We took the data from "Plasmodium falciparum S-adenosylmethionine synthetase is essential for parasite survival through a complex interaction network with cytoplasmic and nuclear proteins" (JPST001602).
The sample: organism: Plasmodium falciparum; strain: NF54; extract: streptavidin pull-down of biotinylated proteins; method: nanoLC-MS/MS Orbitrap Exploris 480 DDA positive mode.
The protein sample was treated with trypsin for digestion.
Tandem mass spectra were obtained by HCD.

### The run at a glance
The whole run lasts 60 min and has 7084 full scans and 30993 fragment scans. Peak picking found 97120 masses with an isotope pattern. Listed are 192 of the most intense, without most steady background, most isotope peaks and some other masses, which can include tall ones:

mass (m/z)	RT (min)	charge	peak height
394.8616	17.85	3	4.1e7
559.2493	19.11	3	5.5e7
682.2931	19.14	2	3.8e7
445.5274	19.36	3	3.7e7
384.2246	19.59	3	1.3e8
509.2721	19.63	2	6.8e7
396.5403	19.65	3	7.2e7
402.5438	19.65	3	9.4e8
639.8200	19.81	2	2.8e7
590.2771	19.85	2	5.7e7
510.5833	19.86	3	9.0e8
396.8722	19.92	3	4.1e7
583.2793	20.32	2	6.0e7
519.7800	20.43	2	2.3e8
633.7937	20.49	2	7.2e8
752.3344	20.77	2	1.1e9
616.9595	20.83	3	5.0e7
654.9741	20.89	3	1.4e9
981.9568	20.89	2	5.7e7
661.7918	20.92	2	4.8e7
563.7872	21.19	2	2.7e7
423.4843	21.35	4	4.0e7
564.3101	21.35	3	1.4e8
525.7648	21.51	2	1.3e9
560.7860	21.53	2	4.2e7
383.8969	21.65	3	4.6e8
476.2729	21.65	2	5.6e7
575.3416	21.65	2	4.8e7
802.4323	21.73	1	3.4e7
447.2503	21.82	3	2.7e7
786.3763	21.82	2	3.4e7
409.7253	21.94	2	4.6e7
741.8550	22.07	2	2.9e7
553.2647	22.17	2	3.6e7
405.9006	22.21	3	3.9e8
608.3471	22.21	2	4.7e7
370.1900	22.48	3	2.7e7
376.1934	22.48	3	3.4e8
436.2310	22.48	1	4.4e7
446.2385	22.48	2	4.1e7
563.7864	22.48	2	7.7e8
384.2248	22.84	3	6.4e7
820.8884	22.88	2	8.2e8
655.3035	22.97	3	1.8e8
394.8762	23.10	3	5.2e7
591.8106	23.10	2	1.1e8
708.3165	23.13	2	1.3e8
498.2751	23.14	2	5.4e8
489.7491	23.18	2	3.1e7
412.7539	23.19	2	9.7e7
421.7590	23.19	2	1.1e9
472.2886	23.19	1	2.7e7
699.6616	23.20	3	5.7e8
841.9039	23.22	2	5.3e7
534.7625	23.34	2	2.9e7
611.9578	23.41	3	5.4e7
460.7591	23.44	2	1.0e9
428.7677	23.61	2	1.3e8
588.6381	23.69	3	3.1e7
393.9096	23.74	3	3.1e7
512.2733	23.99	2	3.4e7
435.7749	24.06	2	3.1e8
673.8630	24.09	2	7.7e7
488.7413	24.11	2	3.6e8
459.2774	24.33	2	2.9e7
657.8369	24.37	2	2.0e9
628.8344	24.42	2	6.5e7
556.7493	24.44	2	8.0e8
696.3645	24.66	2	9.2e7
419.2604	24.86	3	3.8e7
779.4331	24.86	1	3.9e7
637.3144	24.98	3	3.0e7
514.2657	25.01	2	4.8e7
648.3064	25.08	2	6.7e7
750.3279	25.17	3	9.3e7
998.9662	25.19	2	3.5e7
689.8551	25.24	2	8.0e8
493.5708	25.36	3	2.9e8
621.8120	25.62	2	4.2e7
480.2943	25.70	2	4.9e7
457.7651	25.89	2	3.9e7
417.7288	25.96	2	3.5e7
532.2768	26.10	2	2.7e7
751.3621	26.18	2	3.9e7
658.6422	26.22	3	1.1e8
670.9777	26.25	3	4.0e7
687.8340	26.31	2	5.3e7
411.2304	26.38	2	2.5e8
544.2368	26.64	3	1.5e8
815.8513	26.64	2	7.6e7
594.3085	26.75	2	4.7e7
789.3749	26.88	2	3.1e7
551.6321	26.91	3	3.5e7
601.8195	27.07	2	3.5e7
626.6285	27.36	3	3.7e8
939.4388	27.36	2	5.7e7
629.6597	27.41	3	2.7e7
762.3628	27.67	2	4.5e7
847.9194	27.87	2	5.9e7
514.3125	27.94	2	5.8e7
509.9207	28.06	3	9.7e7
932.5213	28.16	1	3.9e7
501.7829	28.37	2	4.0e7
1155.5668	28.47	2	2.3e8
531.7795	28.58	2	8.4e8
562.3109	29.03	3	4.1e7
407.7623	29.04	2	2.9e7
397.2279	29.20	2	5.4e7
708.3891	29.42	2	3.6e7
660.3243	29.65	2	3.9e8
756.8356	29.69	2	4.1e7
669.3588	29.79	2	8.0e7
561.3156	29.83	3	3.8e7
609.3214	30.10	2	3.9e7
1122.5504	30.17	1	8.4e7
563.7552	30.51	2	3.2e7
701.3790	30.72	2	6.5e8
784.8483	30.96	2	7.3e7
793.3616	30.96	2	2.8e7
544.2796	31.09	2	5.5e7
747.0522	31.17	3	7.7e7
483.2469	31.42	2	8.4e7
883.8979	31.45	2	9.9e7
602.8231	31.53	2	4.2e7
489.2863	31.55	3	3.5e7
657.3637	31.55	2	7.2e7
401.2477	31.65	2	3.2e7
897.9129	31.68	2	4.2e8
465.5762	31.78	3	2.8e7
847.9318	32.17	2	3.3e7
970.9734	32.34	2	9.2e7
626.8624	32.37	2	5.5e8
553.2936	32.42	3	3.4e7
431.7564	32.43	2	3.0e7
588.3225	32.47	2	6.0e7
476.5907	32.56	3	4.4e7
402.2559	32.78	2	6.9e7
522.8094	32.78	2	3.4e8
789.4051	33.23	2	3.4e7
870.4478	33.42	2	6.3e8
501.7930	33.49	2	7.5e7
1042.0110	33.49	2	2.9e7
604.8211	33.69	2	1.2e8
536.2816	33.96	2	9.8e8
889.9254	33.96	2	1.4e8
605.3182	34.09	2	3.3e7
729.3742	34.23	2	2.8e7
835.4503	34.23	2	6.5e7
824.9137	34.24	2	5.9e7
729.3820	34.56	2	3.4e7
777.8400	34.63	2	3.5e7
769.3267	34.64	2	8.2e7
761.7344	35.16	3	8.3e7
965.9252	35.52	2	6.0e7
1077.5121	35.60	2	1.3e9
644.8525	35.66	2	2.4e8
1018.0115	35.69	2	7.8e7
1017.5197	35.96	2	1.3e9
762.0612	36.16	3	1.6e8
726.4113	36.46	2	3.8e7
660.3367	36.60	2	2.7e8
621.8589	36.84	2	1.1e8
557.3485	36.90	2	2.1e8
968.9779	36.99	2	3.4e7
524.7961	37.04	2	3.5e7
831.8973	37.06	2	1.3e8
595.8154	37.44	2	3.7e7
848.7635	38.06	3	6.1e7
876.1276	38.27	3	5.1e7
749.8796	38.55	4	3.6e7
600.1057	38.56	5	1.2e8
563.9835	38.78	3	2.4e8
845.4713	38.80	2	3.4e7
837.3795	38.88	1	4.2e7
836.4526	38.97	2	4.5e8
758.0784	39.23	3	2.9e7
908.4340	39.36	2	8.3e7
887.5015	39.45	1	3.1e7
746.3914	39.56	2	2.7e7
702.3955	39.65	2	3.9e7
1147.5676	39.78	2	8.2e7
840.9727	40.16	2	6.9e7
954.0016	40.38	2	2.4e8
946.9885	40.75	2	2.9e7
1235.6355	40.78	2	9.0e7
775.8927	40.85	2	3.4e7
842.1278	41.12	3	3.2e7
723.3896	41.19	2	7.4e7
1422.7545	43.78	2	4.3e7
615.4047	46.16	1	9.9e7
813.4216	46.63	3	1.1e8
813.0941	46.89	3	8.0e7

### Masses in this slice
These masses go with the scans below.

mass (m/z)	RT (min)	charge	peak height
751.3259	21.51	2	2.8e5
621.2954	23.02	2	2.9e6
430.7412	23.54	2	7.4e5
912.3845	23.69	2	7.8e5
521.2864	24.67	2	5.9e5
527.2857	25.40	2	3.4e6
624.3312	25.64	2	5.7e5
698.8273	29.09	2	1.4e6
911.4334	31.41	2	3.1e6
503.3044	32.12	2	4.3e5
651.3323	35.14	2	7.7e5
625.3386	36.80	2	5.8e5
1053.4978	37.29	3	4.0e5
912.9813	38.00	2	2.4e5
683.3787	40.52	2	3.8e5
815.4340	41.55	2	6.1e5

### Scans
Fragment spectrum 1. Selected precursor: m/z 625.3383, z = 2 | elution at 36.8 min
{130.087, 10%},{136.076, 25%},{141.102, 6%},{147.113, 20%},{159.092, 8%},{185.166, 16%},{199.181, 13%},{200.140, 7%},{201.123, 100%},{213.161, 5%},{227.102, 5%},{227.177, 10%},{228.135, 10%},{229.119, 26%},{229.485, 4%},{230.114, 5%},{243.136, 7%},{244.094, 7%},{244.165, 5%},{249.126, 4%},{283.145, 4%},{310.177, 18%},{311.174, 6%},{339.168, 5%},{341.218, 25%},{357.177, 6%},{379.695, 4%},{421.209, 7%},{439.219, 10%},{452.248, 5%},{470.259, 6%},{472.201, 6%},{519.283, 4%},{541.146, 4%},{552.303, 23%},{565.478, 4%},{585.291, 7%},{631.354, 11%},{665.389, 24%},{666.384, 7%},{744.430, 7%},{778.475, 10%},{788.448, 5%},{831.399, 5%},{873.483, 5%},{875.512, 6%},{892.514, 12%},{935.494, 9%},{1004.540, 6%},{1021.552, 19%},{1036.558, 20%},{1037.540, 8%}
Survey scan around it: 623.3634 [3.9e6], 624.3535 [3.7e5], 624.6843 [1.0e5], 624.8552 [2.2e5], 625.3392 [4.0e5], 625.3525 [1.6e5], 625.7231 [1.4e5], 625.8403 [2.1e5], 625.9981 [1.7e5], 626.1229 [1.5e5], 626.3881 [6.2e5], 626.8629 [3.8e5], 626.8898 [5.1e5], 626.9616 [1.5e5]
Fragment ions:
130.087 y1-NH3
136.076 imm Y
147.113 y1
199.181 int(II-CO)
200.140 int(NI-CO)
201.123 a2
227.177 int(II)
228.135 int(NI)
229.119 b2
243.136 int(LE)
244.094 int(EN)
310.177 y2
339.168 int(LEN-H2O)
341.218 int(NII)
357.177 int(LEN)
421.209 y3-H2O
439.219 y3
470.259 int(LENI)
472.201 b4
519.283 int(ILEY)
552.303 y4
585.291 b5
665.389 y5
778.475 y6
892.514 y7
1004.540 y8-NH3
1021.552 y8
Candidates: {"DLENIILEYK": "almost certain, 99%"}

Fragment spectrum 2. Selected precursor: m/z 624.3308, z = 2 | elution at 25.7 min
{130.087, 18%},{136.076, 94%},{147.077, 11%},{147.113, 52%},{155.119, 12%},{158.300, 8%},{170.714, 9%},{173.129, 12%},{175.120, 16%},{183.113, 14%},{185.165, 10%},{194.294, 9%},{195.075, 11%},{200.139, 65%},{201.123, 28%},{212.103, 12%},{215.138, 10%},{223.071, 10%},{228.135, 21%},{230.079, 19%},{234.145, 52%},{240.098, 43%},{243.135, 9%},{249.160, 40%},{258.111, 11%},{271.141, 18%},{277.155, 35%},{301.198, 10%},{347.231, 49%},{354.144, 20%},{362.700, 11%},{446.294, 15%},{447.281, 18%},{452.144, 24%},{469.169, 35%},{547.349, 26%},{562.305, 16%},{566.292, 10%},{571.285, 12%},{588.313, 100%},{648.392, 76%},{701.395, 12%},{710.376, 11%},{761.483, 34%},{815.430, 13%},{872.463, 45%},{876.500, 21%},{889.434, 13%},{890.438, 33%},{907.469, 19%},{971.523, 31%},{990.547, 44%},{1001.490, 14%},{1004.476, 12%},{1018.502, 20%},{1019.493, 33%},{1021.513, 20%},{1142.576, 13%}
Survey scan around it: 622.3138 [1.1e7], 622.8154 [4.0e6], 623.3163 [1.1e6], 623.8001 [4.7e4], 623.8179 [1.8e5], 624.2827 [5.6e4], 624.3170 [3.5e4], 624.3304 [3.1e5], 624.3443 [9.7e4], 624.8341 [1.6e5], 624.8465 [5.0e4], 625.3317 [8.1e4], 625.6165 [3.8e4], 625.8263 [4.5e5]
Fragment ions:
130.087 y1-NH3
147.113 y1
234.145 y2
240.098 b2-H2O
258.111 b2
347.231 y3
354.144 b3-H2O
446.294 y4
469.169 b4-H2O
547.349 y5
648.392 y6
761.483 y7
876.500 y8
990.547 y9
Candidates: {"EQNDITTVLSK": "almost certain, 99%"}
Another precursor seems to contribute: LYVGNIPGSATR/2 at m/z 624.34, with y1 175.120, b2 277.155, y6 588.313, y7 701.395, y9 872.463, y10 971.523

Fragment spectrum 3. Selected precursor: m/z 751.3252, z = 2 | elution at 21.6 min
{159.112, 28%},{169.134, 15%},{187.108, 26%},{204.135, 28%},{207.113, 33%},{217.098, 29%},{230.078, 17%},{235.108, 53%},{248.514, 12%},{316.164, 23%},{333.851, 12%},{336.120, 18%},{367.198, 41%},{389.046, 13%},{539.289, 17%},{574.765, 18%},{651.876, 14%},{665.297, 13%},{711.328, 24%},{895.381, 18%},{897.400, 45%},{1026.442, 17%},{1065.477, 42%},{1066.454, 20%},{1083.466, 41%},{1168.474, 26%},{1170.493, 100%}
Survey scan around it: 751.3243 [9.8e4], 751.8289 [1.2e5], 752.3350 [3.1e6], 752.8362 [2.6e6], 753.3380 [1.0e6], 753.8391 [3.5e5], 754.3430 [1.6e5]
Fragment ions: no assignments
Candidates: none found

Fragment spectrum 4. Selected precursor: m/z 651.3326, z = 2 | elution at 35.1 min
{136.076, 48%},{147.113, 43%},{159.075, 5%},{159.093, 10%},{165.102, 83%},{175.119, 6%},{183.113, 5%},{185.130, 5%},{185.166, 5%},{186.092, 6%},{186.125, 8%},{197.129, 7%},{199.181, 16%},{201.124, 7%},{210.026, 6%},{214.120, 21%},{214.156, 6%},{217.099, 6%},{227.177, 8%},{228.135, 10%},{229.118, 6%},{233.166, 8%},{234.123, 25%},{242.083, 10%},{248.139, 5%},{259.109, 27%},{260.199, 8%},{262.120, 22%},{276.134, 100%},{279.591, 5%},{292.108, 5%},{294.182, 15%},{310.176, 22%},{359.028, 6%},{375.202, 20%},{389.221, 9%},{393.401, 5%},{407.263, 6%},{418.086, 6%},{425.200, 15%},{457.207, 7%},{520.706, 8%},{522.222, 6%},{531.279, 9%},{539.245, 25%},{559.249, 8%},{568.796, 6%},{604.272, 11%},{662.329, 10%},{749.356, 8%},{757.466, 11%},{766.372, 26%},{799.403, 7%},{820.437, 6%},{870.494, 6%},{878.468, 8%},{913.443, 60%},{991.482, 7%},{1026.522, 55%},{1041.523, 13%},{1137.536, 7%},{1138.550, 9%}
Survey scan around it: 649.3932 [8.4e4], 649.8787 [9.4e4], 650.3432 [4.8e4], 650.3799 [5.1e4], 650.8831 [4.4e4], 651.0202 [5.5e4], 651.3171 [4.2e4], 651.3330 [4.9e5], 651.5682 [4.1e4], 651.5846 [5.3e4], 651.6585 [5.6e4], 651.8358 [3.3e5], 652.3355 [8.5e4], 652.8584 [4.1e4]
Fragment ions:
136.076 imm Y
147.113 y1
228.135 int(NI)
234.123 int(FN-CO)
248.139 a2
259.109 b2-NH3
262.120 int(FN)
276.134 b2
310.176 y2
375.202 int(IFN)
389.221 b3
425.200 y3
457.207 int(NIND)
522.222 y4-NH3
539.245 y4
568.796 y9-H2O²⁺
749.356 y6-NH3
766.372 y6
913.443 y7
1026.522 y8
1137.536 b9-H2O
1138.550 b9-H2O+i
Candidates: {"FQIFNINDYK": "almost certain, 99%"}

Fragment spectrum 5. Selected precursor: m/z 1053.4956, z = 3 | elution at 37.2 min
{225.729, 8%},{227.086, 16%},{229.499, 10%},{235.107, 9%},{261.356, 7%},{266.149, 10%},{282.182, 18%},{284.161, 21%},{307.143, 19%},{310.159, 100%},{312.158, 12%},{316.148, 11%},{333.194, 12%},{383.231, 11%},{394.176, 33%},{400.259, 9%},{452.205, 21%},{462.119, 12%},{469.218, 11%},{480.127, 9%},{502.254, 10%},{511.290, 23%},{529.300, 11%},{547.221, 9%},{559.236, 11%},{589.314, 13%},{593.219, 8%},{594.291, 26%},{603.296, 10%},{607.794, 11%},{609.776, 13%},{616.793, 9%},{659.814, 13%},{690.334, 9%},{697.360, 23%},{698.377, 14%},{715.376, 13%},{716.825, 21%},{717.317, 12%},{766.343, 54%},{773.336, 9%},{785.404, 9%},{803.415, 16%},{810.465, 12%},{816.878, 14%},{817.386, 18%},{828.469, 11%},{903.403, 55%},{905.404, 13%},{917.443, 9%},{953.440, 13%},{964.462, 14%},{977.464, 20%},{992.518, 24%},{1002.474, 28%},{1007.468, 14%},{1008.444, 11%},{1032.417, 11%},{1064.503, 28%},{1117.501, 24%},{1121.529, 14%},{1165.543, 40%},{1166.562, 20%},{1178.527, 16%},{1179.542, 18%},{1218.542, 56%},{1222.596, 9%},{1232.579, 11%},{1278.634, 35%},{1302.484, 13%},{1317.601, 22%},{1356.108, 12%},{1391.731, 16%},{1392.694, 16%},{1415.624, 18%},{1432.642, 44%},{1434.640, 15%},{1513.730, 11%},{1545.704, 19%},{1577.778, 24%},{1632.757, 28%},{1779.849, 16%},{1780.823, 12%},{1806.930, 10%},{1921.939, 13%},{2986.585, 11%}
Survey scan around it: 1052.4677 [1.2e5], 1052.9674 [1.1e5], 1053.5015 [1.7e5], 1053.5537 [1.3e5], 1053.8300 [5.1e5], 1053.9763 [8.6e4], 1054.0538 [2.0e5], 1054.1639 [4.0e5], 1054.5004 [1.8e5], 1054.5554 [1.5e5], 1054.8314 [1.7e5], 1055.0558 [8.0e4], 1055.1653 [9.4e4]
Fragment ions:
235.107 int(SF)
284.161 b3-H2O
307.143 y2
316.148 int(SID)
394.176 y3
452.205 y8²⁺
502.254 int(FK[Biotin])
594.291 y5
603.296 int(TFK[Biotin])
607.794 b9-H2O²⁺
609.776 y11²⁺
616.793 b9²⁺
690.334 b10²⁺
716.825 y13²⁺
766.343 y7
785.404 b5-H2O
803.415 b5
816.878 y15²⁺
817.386 y15²⁺+i
903.403 y8
917.443 b6
1002.474 y9
1007.468 y18²⁺
1064.503 y19²⁺
1117.501 y10
1121.529 y20²⁺
1178.527 y21²⁺
1218.542 y11
1232.579 b9
1317.601 y12
1415.624 y13-NH3
1432.642 y13
1545.704 y14
1632.757 y15
1779.849 y16
Candidates: {"LSTFK[Biotin]NNNSFFSIDVTDVHGDSISC[Carbamidomethyl]K": "highly likely, 90%"}

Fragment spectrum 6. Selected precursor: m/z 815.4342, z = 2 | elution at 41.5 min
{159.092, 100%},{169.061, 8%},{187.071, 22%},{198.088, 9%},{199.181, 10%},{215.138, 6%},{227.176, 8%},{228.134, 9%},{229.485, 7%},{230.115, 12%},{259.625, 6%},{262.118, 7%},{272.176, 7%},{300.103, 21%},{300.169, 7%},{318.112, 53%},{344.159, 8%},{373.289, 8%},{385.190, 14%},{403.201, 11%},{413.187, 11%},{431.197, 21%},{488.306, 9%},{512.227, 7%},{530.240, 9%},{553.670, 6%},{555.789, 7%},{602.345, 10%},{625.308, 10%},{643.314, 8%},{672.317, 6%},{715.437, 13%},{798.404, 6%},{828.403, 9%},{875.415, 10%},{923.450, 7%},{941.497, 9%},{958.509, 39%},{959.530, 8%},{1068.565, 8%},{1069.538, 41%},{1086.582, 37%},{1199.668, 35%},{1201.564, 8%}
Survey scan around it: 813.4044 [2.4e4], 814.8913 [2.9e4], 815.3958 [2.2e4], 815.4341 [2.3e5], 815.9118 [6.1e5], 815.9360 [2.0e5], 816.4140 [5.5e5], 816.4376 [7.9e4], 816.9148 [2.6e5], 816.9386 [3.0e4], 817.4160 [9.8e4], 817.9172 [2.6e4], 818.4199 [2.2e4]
Fragment ions:
169.061 b2-H2O
187.071 b2
199.181 int(LI-CO)
227.176 int(LI)
228.134 int(LN)
300.103 b3-H2O
318.112 b3
403.201 a4
413.187 b4-H2O
431.197 b4
488.306 y4
602.345 y5
715.437 y6
941.497 y8-NH3
958.509 y8
1068.565 y9-H2O
1086.582 y9
1199.668 y10
Candidates: {"EGMLIQNELNDLLK": "almost certain, 99%"}

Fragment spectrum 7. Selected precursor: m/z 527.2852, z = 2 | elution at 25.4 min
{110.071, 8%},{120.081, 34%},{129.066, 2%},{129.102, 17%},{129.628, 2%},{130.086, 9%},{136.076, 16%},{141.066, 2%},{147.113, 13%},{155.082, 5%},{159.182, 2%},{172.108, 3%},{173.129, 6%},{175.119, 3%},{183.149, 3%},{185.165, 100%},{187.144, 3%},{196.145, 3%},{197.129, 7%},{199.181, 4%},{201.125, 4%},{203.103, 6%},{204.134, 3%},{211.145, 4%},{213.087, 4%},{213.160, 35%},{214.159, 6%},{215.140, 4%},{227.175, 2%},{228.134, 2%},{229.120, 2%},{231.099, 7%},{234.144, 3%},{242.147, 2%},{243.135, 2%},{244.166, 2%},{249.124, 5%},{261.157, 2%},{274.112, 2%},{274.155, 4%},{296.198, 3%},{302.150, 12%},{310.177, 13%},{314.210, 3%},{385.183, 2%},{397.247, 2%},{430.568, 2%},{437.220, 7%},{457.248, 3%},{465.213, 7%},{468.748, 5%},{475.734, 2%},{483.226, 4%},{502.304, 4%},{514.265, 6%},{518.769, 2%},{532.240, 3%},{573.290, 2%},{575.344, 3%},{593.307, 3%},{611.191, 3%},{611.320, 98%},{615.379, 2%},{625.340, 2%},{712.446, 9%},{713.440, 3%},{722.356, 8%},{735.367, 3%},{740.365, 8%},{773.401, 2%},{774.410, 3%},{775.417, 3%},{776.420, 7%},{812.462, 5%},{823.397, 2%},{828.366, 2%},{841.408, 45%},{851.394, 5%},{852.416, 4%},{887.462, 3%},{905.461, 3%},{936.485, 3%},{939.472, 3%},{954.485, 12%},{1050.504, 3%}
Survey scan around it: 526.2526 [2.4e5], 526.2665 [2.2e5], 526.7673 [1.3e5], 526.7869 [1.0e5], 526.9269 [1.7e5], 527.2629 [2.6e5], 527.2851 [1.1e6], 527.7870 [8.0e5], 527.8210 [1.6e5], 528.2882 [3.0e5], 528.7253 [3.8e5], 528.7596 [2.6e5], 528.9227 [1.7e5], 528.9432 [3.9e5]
Fragment ions:
120.081 imm F
129.102 y1-H2O
130.086 y1-NH3
136.076 imm Y
147.113 y1
155.082 int(PG)
185.165 a2
187.144 int(LT-CO)
197.129 int(LT-H2O)
203.103 int(TE-CO)
213.087 int(TE-H2O)
213.160 b2
215.140 int(LT)
231.099 int(TE)
249.124 y4-NH3²⁺
296.198 b3-H2O
302.150 int(PGF)
310.177 y2
314.210 b3
457.248 y3
465.213 int(PGFY)
468.748 y8-H2O²⁺
514.265 y4
518.769 precursor-NH3²⁺
611.320 y5
722.356 y6-H2O
740.365 y6
823.397 y7-H2O
841.408 y7
936.485 y8-H2O
954.485 y8
Candidates: {"VLTEPGFYK": "almost certain, 99%"}

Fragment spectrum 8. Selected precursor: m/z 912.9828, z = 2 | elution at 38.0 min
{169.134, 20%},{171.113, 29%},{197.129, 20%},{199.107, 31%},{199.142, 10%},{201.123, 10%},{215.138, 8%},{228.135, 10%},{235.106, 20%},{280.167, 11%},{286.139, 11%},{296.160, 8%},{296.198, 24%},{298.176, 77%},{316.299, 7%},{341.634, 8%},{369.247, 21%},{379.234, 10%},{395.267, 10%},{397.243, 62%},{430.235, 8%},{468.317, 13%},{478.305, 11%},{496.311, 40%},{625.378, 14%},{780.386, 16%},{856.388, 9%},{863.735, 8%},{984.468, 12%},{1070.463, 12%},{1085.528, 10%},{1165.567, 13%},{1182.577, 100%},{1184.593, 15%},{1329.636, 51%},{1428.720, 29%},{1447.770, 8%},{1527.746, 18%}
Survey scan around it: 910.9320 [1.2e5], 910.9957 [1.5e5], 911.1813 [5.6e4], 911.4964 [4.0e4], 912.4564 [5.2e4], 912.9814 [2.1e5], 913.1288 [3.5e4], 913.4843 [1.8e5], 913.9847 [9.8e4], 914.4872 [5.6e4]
Fragment ions:
169.134 int(PV-CO)
171.113 a2
197.129 int(PV)
199.107 b2
199.142 int(VV)
280.167 b3-H2O
296.198 int(PVV)
298.176 b3
369.247 a4
379.234 b4-H2O
395.267 int(PVVV)
397.243 b4
468.317 a5
478.305 b5-H2O
496.311 b5
625.378 b6-H2O
780.386 y6
984.468 y8
1085.528 y9
1165.567 y10-NH3
1182.577 y10
1329.636 y11
1428.720 y12
Candidates: {"TPVVVFPTGFYNNEIK": "almost certain, 99%"}

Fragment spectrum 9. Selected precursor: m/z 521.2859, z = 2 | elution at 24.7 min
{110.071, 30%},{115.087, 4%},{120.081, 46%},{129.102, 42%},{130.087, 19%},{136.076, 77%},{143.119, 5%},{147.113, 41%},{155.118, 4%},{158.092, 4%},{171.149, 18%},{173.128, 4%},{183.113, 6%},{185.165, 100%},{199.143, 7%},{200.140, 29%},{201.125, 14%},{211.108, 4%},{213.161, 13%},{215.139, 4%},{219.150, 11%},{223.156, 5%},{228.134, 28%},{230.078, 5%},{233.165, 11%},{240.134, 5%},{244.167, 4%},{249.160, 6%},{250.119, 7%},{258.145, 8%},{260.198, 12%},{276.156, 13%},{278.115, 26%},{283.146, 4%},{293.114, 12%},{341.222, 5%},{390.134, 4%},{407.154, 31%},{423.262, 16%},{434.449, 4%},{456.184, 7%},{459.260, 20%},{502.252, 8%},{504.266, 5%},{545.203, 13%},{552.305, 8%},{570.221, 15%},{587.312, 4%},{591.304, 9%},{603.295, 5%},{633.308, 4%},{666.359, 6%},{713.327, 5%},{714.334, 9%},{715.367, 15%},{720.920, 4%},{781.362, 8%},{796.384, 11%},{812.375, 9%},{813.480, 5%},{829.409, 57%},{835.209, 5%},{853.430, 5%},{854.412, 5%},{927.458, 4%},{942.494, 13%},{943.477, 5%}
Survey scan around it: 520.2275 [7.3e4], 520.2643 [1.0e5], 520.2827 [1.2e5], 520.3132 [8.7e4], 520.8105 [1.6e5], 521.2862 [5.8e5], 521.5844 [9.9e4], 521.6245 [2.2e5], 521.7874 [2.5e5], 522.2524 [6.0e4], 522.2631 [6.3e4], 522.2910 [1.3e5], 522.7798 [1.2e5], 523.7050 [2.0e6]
Fragment ions:
129.102 y1-H2O
130.087 y1-NH3
136.076 imm Y
147.113 y1
185.165 a2
213.161 b2
260.198 y2
407.154 int(NYE)
423.262 y3
552.305 y4
570.221 int(NYEY)
715.367 y5
829.409 y6
942.494 y7
Candidates: {"VINYEYIK": "almost certain, 99%"}

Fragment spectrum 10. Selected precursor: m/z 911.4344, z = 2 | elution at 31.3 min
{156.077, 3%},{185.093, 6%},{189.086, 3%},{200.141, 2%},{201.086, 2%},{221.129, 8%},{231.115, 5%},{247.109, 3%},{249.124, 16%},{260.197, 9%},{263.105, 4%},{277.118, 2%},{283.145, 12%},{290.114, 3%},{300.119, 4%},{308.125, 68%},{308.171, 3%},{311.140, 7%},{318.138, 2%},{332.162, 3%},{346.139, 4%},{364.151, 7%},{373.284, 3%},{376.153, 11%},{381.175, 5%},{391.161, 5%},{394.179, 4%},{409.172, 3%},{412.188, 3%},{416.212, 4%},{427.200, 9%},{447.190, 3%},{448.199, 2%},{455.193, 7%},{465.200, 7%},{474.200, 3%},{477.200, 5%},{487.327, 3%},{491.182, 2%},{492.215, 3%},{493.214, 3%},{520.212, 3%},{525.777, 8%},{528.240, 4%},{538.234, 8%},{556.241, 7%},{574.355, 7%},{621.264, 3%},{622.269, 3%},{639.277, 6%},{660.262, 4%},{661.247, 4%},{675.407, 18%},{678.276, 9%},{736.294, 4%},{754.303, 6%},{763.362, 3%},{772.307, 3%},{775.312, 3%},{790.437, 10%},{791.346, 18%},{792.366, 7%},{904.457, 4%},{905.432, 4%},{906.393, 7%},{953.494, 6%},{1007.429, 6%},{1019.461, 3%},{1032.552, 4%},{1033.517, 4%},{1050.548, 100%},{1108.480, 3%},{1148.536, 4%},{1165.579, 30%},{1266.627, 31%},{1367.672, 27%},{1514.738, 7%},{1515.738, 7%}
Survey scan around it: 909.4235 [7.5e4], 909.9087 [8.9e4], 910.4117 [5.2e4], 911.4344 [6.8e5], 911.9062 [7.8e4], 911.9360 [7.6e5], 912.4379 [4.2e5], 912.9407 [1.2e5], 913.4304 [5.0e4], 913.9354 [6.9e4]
Fragment ions:
189.086 int(TS)
221.129 int(FT-CO)
231.115 int(FT-H2O)
249.124 int(FT)
260.197 y2
283.145 int(YF-CO)
290.114 b3-H2O
308.125 b3
311.140 int(YF)
373.284 y3
376.153 int(DPY)
394.179 int(YFT-H2O)
412.188 int(YFT)
416.212 int(TSNI)
427.200 a4
455.193 b4
465.200 int(FTTD)
477.200 int(TDPY)
487.327 y4
491.182 int(DPYD)
525.777 y9²⁺
538.234 b5-H2O
556.241 b5
574.355 y5
639.277 b6-H2O
675.407 y6
678.276 int(PYDTSN)
754.303 b7-H2O
772.307 b7
790.437 y7
953.494 y8
1033.517 y9-NH3
1050.548 y9
1148.536 y10-NH3
1165.579 y10
1266.627 y11
1367.672 y12
1514.738 y13
1515.738 y13+i
Candidates: {"SGYFTTDPYDTSNIIK": "almost certain, 99%"}

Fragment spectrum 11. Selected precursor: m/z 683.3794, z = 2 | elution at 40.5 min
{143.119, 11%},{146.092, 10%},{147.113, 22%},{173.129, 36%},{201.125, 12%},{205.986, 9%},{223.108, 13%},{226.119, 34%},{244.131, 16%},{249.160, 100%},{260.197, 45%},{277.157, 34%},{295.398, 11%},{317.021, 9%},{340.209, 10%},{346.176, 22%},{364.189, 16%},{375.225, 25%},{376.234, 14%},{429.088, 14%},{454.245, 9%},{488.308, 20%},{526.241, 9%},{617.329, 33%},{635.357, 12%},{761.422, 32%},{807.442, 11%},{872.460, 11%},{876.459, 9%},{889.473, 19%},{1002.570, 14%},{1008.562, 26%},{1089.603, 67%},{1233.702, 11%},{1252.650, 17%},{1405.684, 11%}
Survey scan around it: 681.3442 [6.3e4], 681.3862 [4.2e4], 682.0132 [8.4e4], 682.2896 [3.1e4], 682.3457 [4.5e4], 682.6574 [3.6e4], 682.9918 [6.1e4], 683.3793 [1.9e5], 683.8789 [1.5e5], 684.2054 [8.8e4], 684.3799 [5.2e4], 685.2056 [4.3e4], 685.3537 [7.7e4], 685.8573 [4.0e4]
Fragment ions:
147.113 y1
173.129 int(SL-CO)
201.125 int(SL)
249.160 a2
260.197 y2
277.157 b2
346.176 b3-H2O
364.189 b3
375.225 y3
488.308 y4
761.422 y6
872.460 y7-NH3
889.473 y7
1002.570 y8
1089.603 y9
1252.650 y10
Candidates: {"LYSLQC[Carbamidomethyl]ILDIK": "almost certain, 99%"}

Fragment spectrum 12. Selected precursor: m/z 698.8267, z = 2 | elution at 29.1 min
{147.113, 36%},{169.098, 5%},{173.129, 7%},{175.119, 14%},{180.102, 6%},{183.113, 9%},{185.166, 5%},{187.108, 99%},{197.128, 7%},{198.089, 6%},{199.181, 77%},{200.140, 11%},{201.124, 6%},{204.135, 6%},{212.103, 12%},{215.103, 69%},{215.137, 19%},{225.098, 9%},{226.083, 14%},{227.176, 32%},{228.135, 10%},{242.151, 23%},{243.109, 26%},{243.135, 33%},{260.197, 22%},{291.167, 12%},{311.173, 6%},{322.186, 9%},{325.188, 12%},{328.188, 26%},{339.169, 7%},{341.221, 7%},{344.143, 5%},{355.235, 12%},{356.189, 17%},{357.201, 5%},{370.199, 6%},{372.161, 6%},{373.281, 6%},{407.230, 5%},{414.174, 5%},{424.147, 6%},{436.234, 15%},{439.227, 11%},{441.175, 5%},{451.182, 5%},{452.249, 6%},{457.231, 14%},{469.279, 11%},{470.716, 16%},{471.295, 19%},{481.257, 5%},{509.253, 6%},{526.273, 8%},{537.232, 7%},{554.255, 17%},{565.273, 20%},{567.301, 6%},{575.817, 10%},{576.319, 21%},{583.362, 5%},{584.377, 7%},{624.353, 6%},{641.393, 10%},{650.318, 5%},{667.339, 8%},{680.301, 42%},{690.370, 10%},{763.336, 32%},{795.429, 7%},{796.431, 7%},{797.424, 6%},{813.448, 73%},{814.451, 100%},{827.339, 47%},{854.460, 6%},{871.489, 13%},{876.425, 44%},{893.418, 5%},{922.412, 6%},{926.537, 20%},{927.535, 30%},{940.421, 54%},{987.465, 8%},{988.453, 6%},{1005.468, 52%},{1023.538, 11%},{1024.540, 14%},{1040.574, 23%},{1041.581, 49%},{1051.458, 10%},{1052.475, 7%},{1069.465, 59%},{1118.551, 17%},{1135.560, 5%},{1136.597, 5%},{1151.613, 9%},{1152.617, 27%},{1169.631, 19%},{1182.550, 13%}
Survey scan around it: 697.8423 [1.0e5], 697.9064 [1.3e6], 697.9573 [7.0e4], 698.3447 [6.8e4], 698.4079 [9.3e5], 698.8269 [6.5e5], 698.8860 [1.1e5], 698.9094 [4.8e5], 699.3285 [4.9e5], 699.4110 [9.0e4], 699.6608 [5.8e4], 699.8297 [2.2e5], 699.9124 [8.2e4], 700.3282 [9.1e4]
Fragment ions:
175.119 y1
187.108 a2
215.103 b2
322.186 y2
328.188 b3
414.174 y6²⁺
436.234 y3
457.231 b4
470.716 y7²⁺
565.273 y4
680.301 y5
763.336 y6-CH4SO
827.339 y6
876.425 y7-CH4SO
922.412 y7-H2O
940.421 y7
1005.468 y8-CH4SO
1051.458 y8-H2O
1069.465 y8
1118.551 y9-CH4SO
1182.550 y9
Candidates: {"DVIELM[Oxidation]DENFR": "almost certain, 99%"}
Another precursor seems to contribute: ILQNLNGGPNIIK/2 at m/z 697.41, with y1 147.113, b2 227.176, y2 260.197, b3 355.235, y3 373.281, b4 469.279, y5 584.377

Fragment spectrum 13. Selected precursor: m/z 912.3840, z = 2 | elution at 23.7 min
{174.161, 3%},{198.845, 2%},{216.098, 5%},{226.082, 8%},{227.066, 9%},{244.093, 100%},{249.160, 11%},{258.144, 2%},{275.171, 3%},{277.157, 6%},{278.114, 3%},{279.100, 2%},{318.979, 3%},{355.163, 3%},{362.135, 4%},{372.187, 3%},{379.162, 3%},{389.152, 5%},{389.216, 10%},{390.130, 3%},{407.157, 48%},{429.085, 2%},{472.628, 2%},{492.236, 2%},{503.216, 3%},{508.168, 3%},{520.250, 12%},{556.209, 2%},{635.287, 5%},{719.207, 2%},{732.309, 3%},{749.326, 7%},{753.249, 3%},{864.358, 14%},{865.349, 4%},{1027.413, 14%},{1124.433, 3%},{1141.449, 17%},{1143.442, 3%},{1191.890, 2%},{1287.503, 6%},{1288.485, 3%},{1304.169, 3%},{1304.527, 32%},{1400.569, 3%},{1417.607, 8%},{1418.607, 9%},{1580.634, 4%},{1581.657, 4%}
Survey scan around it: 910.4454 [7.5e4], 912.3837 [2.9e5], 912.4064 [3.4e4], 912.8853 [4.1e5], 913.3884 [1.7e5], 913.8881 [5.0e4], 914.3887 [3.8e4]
Fragment ions:
216.098 a2
226.082 b2-H2O
227.066 b2-NH3
244.093 b2
249.160 int(YI-CO)
258.144 y2-NH3
275.171 y2
277.157 int(YI)
278.114 int(YN)
279.100 int(YD)
372.187 y3-NH3
379.162 a3
389.152 b3-H2O
389.216 y3
390.130 b3-NH3
407.157 b3
503.216 b4-NH3
508.168 int(YDND)
520.250 b4
635.287 y5
732.309 y6-NH3
749.326 y6
864.358 y7
1027.413 y8
1124.433 y9-NH3
1141.449 y9
1287.503 b10-NH3
1304.527 b10
1400.569 y11-NH3
1417.607 y11
1418.607 y11+i
Candidates: {"DQYIYNYDNDMNQK": "almost certain, 99%"}

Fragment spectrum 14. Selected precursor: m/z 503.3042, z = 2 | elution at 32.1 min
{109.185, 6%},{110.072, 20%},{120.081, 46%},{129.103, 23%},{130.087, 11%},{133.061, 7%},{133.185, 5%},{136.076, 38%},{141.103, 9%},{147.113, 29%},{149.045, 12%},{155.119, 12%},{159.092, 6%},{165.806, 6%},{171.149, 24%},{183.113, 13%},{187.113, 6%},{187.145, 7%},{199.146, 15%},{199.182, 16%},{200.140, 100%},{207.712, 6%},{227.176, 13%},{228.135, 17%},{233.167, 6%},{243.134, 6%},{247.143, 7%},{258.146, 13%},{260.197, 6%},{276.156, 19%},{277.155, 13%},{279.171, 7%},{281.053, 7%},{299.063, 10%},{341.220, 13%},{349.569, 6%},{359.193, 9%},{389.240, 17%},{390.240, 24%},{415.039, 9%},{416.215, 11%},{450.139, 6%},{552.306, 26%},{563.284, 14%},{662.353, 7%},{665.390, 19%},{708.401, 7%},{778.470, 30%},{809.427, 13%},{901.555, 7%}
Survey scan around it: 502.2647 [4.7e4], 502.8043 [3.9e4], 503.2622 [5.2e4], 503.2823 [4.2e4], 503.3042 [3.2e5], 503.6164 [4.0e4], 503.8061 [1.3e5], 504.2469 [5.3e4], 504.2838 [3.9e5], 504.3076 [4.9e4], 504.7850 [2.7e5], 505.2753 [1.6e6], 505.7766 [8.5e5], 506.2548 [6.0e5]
Fragment ions:
129.103 y1-H2O
130.087 y1-NH3
136.076 imm Y
147.113 y1
199.182 int(II-CO)
200.140 a2
227.176 int(II)
228.135 b2
243.134 int(LE)
258.146 y2-H2O
276.156 y2
277.155 int(IY)
341.220 b3
389.240 y3
390.240 int(IIY)
552.306 y4
665.390 y5
778.470 y6
Candidates: {"NIIIYLEK": "highly likely, 95%"}

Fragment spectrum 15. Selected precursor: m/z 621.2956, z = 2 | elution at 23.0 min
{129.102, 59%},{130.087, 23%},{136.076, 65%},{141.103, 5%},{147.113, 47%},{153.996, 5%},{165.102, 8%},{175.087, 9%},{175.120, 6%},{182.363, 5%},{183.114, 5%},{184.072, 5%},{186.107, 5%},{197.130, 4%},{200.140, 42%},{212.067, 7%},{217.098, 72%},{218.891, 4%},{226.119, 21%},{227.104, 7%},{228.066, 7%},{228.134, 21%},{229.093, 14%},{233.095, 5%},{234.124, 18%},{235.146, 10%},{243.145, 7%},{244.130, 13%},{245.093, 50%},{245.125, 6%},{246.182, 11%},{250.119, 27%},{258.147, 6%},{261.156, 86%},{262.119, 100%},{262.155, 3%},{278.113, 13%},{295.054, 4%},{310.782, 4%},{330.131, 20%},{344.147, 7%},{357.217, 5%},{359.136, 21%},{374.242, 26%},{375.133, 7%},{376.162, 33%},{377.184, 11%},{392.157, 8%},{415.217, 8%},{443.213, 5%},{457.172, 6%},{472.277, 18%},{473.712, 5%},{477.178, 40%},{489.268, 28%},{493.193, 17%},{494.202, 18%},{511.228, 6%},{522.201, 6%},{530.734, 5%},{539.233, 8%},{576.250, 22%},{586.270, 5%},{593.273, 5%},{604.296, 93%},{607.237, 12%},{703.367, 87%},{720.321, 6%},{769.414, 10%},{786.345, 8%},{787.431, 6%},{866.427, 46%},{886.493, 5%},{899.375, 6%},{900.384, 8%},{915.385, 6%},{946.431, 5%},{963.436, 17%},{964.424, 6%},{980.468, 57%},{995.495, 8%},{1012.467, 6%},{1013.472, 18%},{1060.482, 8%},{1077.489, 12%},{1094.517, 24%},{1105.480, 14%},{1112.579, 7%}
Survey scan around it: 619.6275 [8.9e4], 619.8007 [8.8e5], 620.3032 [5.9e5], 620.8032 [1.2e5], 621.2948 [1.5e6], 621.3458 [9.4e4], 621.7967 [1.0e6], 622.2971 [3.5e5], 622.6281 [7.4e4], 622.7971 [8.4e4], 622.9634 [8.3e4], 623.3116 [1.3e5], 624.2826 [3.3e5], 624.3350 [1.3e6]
Fragment ions:
129.102 y1-H2O
130.087 y1-NH3
136.076 imm Y
147.113 y1
200.140 int(IN-CO)
228.134 int(IN)
229.093 int(NN)
234.124 a2
243.145 y2-H2O
244.130 y2-NH3
245.093 b2-NH3
250.119 int(NY-CO)
261.156 y2
262.119 b2
278.113 int(NY)
330.131 int(VDD)
344.147 int(DDI)
357.217 y3-NH3
359.136 b3-NH3
374.242 y3
376.162 b3
377.184 int(NYV)
392.157 int(NNY)
443.213 int(VDDI)
489.268 y4
493.193 int(YVDD)
522.201 b4-NH3
604.296 y5
703.367 y6
866.427 y7
980.468 y8
1077.489 y9-NH3
1094.517 y9
Candidates: {"FNNYVDDINK": "almost certain, 99%"}

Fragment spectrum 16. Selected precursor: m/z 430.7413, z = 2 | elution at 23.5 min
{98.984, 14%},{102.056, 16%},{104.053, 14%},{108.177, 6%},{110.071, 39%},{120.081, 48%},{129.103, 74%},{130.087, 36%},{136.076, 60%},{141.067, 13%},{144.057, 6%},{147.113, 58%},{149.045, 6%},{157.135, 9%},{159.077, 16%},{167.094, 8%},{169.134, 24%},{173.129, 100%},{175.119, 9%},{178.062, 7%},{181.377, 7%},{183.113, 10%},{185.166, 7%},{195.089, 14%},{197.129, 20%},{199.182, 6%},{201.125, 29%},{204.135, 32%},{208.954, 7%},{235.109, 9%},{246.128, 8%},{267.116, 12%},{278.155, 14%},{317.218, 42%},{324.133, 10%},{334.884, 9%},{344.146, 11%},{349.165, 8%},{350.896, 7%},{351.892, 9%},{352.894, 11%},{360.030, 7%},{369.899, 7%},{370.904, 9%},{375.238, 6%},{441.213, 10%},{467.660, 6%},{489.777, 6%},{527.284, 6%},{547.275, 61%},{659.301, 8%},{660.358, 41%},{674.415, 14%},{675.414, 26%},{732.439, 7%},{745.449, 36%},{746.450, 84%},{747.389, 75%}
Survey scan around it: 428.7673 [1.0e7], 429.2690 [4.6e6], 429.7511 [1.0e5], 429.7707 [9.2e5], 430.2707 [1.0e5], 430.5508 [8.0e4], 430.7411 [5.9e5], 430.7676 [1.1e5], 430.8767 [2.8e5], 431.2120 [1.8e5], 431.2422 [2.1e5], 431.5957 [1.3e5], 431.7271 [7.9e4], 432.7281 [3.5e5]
Fragment ions:
129.103 y1-H2O
130.087 y1-NH3
147.113 y1
173.129 a2
183.113 b2-H2O
201.125 b2
204.135 y2
317.218 y3
344.146 int(IN[Deamidated]D)
547.275 y5
660.358 y6
747.389 y7
Candidates: {"ISIN[Deamidated]DIGK": "highly likely, 95%"}

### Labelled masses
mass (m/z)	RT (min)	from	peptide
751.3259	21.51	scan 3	unassigned
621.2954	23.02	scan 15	FNNYVDDINK
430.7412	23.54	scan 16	ISIN[Deamidated]DIGK
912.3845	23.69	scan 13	DQYIYNYDNDMNQK
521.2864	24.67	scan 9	VINYEYIK
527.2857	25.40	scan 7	VLTEPGFYK
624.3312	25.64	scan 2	EQNDITTVLSK
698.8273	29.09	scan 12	DVIELM[Oxidation]DENFR
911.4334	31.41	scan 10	SGYFTTDPYDTSNIIK
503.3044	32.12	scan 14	NIIIYLEK
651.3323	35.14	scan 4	FQIFNINDYK
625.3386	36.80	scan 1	DLENIILEYK
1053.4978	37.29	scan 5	LSTFK[Biotin]NNNSFFSIDVTDVHGDSISC[Carbamidomethyl]K
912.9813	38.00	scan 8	TPVVVFPTGFYNNEIK
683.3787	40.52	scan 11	LYSLQC[Carbamidomethyl]ILDIK
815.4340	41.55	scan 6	EGMLIQNELNDLLK